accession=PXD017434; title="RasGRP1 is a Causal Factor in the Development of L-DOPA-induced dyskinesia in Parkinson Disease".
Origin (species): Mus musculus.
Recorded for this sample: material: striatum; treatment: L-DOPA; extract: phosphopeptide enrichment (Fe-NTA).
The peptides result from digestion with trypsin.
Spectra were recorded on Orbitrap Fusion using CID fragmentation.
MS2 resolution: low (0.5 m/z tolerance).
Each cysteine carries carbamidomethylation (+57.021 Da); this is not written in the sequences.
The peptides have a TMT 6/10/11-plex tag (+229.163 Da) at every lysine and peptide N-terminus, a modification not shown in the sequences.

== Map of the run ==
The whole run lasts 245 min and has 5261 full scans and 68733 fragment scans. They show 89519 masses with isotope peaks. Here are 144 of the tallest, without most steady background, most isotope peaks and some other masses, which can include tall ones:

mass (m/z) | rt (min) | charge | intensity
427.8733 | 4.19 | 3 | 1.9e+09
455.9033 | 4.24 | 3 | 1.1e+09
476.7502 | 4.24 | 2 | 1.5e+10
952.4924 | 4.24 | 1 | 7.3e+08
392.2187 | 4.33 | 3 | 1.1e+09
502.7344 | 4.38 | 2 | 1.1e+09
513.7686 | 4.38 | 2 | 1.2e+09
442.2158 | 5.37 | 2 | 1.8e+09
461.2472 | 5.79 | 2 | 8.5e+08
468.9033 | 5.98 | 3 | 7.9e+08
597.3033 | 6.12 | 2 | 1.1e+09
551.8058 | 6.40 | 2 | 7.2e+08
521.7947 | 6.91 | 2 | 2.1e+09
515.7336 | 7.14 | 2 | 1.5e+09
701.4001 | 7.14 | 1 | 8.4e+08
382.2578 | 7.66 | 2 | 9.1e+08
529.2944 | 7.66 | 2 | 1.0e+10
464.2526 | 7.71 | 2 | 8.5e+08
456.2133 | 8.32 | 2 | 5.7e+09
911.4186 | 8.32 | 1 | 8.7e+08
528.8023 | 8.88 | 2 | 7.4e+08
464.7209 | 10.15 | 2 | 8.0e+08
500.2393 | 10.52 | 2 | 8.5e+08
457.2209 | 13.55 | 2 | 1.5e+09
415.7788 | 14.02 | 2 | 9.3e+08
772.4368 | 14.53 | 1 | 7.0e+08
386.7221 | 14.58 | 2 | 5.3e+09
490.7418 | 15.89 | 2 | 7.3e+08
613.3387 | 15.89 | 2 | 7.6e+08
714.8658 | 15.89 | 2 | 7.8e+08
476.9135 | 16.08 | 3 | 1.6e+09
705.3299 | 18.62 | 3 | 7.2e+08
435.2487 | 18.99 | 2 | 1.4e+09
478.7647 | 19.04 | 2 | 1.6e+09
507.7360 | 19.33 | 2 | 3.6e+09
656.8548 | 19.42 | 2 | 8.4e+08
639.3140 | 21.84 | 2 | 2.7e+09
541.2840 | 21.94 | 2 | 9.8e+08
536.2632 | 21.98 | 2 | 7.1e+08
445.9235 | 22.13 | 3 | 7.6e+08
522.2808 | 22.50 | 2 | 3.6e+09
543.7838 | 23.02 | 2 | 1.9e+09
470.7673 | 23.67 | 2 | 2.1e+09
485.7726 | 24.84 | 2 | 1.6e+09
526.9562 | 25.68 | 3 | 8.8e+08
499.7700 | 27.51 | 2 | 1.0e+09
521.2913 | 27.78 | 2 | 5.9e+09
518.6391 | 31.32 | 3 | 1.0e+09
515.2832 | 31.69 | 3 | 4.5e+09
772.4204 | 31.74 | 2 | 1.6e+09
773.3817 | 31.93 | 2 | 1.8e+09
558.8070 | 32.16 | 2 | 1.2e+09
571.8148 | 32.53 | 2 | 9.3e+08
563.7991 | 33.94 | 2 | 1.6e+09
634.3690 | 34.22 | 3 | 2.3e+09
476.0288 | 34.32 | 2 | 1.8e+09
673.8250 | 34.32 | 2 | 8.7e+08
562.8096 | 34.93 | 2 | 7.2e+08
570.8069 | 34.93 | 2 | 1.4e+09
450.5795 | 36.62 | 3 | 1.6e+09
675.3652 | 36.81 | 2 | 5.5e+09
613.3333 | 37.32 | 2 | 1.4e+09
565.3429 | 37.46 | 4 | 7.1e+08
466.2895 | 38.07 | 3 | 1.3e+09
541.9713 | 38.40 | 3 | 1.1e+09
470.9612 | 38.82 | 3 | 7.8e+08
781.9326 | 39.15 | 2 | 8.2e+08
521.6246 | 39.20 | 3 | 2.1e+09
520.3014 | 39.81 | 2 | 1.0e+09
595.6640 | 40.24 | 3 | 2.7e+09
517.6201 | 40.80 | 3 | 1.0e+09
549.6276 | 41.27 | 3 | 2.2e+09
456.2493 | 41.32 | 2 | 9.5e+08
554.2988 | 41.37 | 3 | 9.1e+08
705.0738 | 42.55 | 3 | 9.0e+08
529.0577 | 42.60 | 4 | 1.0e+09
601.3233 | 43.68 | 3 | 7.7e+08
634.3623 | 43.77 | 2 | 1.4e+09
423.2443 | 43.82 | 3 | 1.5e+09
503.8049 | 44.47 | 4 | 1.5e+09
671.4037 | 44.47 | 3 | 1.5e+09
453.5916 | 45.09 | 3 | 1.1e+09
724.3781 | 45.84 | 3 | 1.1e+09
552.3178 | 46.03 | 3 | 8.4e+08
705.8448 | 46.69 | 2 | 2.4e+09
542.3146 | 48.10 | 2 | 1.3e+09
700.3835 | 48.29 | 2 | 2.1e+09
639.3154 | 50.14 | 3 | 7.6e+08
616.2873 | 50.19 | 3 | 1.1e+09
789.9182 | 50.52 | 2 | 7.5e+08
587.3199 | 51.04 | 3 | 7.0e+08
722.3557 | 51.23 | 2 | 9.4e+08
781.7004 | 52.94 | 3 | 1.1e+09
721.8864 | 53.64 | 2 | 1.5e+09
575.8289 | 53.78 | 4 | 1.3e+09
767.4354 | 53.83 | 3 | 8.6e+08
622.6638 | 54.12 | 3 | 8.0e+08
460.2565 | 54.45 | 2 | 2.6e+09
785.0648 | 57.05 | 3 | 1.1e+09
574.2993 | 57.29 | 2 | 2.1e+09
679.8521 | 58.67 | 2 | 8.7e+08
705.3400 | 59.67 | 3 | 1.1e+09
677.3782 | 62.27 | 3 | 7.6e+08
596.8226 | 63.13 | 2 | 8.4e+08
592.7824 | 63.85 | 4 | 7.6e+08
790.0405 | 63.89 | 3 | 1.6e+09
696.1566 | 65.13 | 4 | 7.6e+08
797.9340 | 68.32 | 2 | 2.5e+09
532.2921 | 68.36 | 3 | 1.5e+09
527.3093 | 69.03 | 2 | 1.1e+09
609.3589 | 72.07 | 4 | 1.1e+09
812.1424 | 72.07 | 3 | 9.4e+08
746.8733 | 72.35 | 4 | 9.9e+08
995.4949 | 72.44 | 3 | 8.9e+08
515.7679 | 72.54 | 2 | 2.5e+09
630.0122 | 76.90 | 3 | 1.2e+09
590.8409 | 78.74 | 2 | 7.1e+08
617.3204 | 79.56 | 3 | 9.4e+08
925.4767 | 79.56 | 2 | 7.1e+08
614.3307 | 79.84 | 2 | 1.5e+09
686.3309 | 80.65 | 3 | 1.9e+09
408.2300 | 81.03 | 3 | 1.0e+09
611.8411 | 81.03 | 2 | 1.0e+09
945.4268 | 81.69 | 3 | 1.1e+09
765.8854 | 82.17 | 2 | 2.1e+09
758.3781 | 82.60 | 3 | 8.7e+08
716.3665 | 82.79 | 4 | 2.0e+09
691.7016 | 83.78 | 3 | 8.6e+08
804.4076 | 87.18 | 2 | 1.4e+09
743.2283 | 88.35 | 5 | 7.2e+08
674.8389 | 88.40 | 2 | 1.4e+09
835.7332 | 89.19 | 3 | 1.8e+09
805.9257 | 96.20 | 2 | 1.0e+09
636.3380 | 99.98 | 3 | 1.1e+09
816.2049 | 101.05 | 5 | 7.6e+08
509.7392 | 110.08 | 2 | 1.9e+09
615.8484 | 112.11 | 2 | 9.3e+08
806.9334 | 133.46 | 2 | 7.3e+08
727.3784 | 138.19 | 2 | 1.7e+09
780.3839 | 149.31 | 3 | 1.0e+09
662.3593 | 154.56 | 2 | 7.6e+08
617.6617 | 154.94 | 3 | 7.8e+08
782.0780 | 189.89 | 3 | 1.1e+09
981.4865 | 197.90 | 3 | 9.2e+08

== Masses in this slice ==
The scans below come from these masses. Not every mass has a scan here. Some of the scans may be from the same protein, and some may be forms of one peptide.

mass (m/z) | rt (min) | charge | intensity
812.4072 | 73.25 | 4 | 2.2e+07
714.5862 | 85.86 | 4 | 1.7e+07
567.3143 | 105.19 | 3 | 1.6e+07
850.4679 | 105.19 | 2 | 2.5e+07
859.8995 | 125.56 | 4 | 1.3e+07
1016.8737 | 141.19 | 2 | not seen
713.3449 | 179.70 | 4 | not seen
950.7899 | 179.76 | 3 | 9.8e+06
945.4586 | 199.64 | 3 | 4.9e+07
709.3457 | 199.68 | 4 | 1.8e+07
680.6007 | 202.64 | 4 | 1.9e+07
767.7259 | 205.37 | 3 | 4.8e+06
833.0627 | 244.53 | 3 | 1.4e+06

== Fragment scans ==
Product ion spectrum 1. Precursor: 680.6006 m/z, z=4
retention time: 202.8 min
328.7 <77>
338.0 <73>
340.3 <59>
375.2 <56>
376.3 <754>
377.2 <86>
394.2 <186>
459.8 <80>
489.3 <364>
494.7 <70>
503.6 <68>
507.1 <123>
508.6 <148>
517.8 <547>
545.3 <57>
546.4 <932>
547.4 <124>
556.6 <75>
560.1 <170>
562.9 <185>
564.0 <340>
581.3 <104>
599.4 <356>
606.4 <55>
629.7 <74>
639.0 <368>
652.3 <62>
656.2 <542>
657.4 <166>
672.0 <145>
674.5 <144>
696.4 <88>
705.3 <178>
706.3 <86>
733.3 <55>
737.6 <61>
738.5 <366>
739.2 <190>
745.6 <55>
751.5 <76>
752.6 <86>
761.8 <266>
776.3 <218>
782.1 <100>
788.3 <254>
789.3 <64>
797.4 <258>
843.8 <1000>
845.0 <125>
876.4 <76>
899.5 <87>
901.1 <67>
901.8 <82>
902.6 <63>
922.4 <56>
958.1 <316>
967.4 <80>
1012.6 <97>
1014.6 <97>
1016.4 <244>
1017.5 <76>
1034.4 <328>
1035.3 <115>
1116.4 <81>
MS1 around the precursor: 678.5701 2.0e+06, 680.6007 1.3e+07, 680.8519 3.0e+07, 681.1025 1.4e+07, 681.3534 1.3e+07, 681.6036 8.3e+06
Labelled peaks: y1+ 376.3, y2+ 489.3, y3+ 546.4, y4+ 674.5, y5++ 394.2, y8++ 564.0, y9++ 599.4, y11++ 737.6, y13++ 843.8, y15++ 922.4, b5+ 876.4, b7+ 1034.4, b10++ 705.3, b11++ 761.8, b12++ 797.4, b18++ 1116.4, y7-NH3+ 1012.6, b7-H2O+ 1016.4, b10-H2O++ 696.4, b12-H2O++ 788.3, b15-H2O++ 958.1, b16-H2O++ 1014.6, parent-H3PO4++++ 656.2, y1+ M+1 377.2, y3+ M+1 547.4, b7-H2O+ M+1 1017.5, b7+ M+1 1035.3
Putative peptide: AS(ph)TFCGTPDYIAPEILQGLK - toss-up; alternatively AST(ph)FCGTPDYIAPEILQGLK - long shot; alternatively ASTFCGT(ph)PDYIAPEILQGLK - long shot
The peaks do not settle the modification site.
From: Protein kinase C delta type (Prkcd, P28867)

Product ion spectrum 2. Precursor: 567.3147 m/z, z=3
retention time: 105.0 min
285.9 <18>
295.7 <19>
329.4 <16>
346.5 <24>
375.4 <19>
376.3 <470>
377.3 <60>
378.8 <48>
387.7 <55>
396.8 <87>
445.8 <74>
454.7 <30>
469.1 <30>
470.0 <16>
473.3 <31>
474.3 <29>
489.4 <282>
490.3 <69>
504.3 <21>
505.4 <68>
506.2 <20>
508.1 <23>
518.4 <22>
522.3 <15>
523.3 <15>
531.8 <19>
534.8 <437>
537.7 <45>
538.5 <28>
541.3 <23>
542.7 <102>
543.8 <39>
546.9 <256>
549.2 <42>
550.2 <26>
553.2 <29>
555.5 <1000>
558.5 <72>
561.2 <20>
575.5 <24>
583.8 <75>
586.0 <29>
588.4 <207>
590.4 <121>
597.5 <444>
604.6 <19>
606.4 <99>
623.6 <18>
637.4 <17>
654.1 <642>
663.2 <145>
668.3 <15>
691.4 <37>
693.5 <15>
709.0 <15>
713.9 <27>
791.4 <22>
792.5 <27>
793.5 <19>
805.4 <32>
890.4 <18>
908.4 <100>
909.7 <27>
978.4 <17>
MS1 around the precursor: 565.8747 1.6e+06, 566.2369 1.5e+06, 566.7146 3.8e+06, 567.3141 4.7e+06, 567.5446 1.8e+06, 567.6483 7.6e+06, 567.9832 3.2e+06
Labelled peaks: y1+ 376.3, y2+ 489.4, y3+ 590.4, y4+ 691.4, y5+ 792.5, y5++ 396.8, b6+ 908.4, b7++ 505.4, b8++ 555.5, b9++ 606.4, b10++ 663.2, b5-H2O+ 791.4, b8-H2O++ 546.9, b9-H2O++ 597.5, b10-H2O++ 654.1, parent-H3PO4+++ 534.8, y1+ M+1 377.3, y2+ M+1 490.3
Putative peptide: VDS(ph)PTVTTTLK - very likely
From: Kinesin light chain 1 (Klc1, O88447)

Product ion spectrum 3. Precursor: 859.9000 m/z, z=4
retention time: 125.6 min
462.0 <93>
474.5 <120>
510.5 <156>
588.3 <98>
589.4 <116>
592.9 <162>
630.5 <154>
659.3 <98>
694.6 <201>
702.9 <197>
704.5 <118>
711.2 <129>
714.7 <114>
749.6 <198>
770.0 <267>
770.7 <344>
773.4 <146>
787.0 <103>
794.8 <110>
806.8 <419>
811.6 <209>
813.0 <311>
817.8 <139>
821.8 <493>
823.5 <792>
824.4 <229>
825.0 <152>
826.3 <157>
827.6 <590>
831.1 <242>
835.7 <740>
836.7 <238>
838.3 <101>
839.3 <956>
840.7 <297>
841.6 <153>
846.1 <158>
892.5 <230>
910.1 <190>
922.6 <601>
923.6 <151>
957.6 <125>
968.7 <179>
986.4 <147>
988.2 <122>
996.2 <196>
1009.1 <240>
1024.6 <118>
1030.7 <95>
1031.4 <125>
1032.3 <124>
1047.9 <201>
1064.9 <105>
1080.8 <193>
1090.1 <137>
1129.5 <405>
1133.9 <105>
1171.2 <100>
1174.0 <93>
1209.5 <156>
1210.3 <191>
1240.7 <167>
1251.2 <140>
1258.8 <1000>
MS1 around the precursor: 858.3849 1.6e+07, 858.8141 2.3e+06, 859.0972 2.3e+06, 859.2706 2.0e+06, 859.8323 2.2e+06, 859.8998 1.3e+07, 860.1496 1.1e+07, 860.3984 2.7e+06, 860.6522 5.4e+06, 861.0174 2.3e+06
Labelled peaks: no ion series assigned
Putative peptide: unassigned

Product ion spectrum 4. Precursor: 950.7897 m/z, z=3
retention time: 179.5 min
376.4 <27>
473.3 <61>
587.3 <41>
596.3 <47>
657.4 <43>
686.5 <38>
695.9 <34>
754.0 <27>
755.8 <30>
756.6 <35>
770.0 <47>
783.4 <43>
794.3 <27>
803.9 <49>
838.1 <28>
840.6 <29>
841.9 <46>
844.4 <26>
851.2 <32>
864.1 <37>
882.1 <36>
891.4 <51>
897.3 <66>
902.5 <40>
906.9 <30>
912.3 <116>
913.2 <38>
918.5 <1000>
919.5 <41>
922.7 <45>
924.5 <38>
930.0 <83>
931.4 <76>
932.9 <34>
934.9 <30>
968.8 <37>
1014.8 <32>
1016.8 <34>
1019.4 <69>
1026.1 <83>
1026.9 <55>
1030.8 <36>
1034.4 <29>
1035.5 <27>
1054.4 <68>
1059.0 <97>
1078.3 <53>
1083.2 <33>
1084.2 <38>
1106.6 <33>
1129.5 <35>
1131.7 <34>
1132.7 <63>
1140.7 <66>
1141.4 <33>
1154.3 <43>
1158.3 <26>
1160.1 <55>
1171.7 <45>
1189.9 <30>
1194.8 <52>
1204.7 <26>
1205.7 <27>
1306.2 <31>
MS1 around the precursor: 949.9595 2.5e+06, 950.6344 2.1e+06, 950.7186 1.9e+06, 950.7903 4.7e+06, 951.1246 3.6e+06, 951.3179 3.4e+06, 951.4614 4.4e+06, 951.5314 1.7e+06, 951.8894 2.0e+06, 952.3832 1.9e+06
Labelled peaks: y2+ 473.3, y3+ 587.3, y4+ 686.5, y8+ 1204.7, y7-H2O+ 1129.5, y8-H3PO4+ 1106.6, y10-H3PO4++ 695.9, b18-H3PO4++ 1140.7, parent-H3PO4+++ 918.5
Putative peptide: NLIDSM(ox)DQEAFHGFS(ph)FVNPK - near certain
From: Protein kinase C delta type (Prkcd, P28867)

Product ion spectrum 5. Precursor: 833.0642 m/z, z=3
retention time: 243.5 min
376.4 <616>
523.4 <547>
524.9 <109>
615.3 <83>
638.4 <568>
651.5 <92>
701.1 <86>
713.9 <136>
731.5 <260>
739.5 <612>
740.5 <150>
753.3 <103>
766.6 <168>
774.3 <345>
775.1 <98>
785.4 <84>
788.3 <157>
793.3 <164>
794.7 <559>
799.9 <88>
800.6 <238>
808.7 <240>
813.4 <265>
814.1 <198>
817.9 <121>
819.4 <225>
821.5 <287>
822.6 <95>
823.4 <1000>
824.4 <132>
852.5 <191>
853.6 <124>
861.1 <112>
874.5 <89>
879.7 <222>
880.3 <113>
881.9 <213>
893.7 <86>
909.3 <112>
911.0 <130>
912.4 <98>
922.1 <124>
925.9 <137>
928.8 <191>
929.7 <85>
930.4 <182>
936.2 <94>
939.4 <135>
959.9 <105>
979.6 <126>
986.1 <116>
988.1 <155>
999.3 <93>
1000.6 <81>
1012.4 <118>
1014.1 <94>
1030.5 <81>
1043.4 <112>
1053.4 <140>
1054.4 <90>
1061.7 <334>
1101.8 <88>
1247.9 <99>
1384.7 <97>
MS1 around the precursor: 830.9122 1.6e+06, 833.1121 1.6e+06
Labelled peaks: y1+ 376.4, y2+ 523.4, y3+ 638.4, y4+ 739.5, y5+ 852.5, b5+ 731.5, b10+ 1384.7, b12++ 823.4, b13++ 880.3, b14++ 930.4, b15++ 988.1, b16++ 1061.7, y11-H3PO4++ 785.4, b11-H3PO4++ 701.1, b12-H3PO4++ 774.3, parent-H3PO4+++ 800.6, y4+ M+1 740.5, y5+ M+1 853.6
Putative peptide: EVSADVS(ph)EEENFLTDFK - very likely; alternatively EVS(ph)ADVSEEENFLTDFK - long shot
The peaks do not settle the modification site.
From: Receptor-type tyrosine-protein phosphatase zeta (Ptprz1, B9EKR1)

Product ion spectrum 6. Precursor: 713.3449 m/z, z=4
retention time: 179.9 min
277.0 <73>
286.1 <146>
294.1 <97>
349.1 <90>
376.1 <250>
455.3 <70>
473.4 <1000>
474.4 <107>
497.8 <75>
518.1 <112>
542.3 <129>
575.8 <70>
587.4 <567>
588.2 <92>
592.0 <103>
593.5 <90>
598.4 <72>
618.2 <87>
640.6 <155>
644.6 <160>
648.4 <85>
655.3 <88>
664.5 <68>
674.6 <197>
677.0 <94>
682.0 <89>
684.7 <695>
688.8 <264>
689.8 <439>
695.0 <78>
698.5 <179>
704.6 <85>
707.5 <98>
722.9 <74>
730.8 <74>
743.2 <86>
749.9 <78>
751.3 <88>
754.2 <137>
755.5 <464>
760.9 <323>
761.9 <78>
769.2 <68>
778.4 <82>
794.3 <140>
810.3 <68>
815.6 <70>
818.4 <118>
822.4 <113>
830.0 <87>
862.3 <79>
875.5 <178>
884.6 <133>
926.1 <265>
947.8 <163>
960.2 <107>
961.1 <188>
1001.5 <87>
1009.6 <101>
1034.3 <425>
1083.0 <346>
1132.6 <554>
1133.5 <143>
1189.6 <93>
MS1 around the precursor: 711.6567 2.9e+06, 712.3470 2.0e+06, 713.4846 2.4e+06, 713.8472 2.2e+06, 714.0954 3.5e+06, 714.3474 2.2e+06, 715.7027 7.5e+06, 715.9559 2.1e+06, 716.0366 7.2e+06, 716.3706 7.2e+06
Labelled peaks: y1+ 376.1, y2+ 473.4, y3+ 587.4, y16+++ 722.9, y17+++ 760.9, b10++ 682.0, b11++ 755.5, b14++ 926.1, b15++ 1009.6, b16++ 1083.0, b17++ 1132.6, b18++ 1189.6, y2-H2O+ 455.3, a3+ 542.3, b7+ or b16-H3PO4++ 1034.3, parent-H3PO4++++ 688.8, y2+ M+1 474.4, y3+ M+1 588.2
Putative peptide: NLIDSM(ox)DQEAFHGFS(ph)FVNPK - near certain
From: Protein kinase C delta type (Prkcd, P28867)

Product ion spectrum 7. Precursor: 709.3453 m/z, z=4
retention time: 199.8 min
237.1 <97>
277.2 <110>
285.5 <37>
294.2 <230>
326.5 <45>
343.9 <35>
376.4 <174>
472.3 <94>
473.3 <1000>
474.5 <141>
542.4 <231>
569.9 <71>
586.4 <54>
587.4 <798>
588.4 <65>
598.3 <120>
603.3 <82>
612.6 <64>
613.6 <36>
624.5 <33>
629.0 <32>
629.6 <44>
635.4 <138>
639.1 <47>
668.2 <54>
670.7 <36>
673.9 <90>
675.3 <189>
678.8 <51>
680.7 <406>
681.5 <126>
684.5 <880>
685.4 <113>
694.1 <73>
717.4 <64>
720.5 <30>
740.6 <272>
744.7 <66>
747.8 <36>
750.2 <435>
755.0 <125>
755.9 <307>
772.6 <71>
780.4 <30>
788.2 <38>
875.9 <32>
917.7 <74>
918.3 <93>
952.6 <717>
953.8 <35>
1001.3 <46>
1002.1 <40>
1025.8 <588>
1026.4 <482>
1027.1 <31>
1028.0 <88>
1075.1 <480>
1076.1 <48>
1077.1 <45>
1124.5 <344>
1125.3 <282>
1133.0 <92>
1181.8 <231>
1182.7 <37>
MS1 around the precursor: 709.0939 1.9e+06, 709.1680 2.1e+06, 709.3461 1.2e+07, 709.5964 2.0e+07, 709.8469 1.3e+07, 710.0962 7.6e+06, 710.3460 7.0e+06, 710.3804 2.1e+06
Against scan 6, this peptide measures about 16.00 Da lighter. Recurring here: that scan's y1+, y2+ and y3+. Moved by the same mass, divided by the ion's charge: scan 6's b10++ to 673.9, b14++ to 918.3, b16++ to 1075.1, b17++ to 1124.5, b18++ to 1181.8.
Labelled peaks: y1+ 376.4, y2+ 473.3, y2++ 237.1, y3+ 587.4, y3++ 294.2, y11++ 780.4, y17++ 1133.0, y17+++ 755.9, b5+ 772.6, b10++ 673.9, b14++ 918.3, b16++ 1075.1, b17++ 1124.5, b18++ 1181.8, b15-H3PO4++ 952.6, b16-H3PO4++ 1025.8, a3+ 542.4, y3+ M+1 588.4
Putative peptide: NLIDSMDQEAFHGFS(ph)FVNPK - very likely
From: Protein kinase C delta type (Prkcd, P28867)

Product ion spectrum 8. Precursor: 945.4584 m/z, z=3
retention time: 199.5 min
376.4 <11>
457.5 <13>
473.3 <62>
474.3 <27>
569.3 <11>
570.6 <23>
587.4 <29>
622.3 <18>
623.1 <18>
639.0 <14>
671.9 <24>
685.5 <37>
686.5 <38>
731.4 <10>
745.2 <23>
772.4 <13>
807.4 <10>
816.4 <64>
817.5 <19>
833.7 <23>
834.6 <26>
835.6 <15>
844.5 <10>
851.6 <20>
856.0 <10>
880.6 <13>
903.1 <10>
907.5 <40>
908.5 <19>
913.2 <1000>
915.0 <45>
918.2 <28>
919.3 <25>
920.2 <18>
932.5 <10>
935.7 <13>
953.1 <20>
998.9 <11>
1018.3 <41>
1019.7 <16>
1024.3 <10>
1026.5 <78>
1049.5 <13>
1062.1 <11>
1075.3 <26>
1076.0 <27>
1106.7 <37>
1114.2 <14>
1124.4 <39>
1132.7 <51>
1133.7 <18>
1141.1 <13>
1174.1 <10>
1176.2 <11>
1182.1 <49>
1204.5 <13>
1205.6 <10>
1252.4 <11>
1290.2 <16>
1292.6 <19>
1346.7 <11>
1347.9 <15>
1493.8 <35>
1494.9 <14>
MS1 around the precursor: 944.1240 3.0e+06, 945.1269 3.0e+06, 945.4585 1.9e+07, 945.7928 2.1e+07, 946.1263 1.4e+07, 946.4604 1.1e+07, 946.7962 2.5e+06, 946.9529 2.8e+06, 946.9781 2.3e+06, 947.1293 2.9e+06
Compared with scan 4, this peptide measures about 15.99 Da lighter. Recurring here: scan 4's y2+, y3+ and y4+.
Labelled peaks: y2+ 473.3, y3+ 587.4, y4+ 686.5, y5+ 833.7, y10++ 745.2, b4+ 685.5, b11+ 1493.8, y8-H3PO4+ 1106.7, b18-H3PO4++ 1132.7, parent-H3PO4+++ 913.2, y2+ M+1 474.3, b11+ M+1 1494.9
Putative peptide: NLIDSMDQEAFHGFS(ph)FVNPK - near certain
From: Protein kinase C delta type (Prkcd, P28867)

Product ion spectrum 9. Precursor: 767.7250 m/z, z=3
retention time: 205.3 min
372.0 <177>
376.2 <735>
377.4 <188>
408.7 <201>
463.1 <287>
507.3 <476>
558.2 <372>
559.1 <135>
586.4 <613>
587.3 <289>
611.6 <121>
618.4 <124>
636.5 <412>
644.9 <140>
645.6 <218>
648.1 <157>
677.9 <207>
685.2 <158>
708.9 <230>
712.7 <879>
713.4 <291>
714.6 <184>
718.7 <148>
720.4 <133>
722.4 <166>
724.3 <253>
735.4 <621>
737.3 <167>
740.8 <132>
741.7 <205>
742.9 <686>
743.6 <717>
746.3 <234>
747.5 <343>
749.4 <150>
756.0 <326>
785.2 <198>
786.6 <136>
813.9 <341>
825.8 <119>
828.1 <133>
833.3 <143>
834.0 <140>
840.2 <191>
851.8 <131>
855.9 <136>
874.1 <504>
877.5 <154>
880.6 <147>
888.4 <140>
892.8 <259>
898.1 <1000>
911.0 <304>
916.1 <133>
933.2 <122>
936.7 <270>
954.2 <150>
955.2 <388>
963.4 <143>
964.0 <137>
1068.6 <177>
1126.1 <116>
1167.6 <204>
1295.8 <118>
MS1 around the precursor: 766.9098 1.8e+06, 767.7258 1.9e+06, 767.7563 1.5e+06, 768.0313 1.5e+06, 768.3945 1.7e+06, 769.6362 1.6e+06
Labelled peaks: y1+ 376.2, y2+ 507.3, y3+ 636.5, y5+ 877.5, y10++ 724.3, b3+ 586.4, b7+ 1068.6, b8+ 1167.6, b9+ 1295.8, b10++ 712.7, b13++ 898.1, b14++ 963.4, y3-H2O+ 618.4, b11-H3PO4++ 720.4, a3+ 558.2, parent-H3PO4+++ 735.4, b3+ M+1 587.3
Putative peptide: LWGTS(ph)DVVQEIQEMK - likely; alternatively LWGT(ph)SDVVQEIQEMK - long shot
The peaks do not settle the modification site.
From: Solute carrier family 2, facilitated glucose transporter member 3 (Slc2a3, P32037)

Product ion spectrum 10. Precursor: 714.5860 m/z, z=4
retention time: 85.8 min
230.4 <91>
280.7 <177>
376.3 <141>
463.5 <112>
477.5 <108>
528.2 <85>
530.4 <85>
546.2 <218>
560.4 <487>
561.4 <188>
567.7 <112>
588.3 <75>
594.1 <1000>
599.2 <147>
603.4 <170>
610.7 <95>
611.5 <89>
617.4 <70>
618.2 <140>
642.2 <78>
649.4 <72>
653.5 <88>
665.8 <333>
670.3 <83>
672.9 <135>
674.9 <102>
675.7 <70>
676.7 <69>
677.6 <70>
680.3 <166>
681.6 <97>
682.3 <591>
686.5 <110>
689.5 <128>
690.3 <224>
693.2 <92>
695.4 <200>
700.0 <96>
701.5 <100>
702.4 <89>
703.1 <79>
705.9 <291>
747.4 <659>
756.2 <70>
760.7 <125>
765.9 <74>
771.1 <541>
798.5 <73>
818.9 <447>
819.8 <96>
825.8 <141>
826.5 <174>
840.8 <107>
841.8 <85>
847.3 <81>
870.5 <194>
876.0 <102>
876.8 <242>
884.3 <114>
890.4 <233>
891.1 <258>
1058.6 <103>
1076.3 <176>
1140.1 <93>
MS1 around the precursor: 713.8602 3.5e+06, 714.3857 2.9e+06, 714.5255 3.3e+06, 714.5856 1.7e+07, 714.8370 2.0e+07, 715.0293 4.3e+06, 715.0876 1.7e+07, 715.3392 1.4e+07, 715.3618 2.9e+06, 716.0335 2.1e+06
Labelled peaks: no ion series assigned
Putative peptide: none found

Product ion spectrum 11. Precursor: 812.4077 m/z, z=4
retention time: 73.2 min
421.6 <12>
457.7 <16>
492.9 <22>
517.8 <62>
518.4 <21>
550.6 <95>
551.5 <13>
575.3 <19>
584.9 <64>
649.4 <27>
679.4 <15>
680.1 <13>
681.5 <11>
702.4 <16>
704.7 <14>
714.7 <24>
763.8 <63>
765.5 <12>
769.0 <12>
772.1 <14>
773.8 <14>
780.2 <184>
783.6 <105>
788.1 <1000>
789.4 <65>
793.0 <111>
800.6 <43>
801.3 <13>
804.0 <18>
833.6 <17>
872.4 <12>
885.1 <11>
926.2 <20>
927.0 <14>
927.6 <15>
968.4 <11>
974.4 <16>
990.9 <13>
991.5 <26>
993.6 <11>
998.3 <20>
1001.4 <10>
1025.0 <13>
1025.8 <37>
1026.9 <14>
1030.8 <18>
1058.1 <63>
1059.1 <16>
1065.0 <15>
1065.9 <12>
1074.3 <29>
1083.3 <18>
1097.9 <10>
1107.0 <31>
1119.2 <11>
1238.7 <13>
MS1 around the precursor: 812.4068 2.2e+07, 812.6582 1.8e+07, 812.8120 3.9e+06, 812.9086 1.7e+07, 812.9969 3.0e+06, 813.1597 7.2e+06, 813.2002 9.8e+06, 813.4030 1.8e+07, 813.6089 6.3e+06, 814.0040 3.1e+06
Labelled peaks: y5++ 517.8, y14++ 1074.3, b6++ 492.9, b7++ 550.6, b16++ 1107.0, y14-H3PO4++ 1025.8, b8-H3PO4++ 584.9, b9-H3PO4++ 649.4, b16-H3PO4++ 1058.1, parent-H3PO4++++ 788.1
Putative peptide: SKPAAADS(ph)EGEEEEEDTAKEK - very likely
From: ATP-binding cassette sub-family F member 1 (Abcf1, Q6P542)

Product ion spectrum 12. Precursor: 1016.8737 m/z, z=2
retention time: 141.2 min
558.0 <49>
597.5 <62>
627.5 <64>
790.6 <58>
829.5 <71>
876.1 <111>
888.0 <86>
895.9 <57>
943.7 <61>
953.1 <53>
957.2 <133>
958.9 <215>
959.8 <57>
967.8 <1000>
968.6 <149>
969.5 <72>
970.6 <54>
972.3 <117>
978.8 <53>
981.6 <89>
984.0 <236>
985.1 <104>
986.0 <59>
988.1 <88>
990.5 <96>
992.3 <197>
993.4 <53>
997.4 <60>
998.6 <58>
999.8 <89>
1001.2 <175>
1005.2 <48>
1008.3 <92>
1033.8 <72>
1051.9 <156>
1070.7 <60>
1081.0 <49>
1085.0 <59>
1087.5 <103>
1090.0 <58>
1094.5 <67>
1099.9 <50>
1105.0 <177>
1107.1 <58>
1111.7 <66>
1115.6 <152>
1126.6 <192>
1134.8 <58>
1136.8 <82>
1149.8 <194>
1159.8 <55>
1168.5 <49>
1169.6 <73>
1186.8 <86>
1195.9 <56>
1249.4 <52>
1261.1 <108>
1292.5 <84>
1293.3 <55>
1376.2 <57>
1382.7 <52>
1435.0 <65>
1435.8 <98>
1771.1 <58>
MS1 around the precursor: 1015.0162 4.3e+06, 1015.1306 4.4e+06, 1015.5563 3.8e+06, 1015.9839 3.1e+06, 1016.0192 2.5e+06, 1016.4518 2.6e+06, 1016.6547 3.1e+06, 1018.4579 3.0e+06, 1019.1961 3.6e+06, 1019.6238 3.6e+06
Labelled peaks: no ion series assigned
Putative peptide: none found

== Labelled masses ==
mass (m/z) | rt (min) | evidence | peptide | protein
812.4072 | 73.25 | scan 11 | SKPAAADS(ph)EGEEEEEDTAKEK | Abcf1
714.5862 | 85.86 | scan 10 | no label | -
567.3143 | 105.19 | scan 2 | VDS(ph)PTVTTTLK | Klc1
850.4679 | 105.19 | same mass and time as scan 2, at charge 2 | VDS(ph)PTVTTTLK | Klc1
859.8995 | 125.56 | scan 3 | no label | -
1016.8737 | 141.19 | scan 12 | no label | -
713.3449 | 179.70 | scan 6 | NLIDSM(ox)DQEAFHGFS(ph)FVNPK | Prkcd
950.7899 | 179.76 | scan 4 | NLIDSM(ox)DQEAFHGFS(ph)FVNPK | Prkcd
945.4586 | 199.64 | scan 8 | NLIDSMDQEAFHGFS(ph)FVNPK | Prkcd
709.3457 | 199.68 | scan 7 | NLIDSMDQEAFHGFS(ph)FVNPK | Prkcd
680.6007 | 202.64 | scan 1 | AS(ph)TFCGTPDYIAPEILQGLK (site uncertain) | Prkcd
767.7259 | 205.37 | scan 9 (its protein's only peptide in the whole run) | LWGTS(ph)DVVQEIQEMK (site uncertain) | Slc2a3 (rests on one peptide)
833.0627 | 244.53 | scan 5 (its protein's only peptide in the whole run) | EVSADVS(ph)EEENFLTDFK (site uncertain) | Ptprz1 (rests on one peptide)

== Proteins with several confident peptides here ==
- Scans 1, 4, 6, 7 and 8: 2 peptides of Protein kinase C delta type (Prkcd, P28867). These scans cover residues 503-522 and 648-667 of its 674 residues.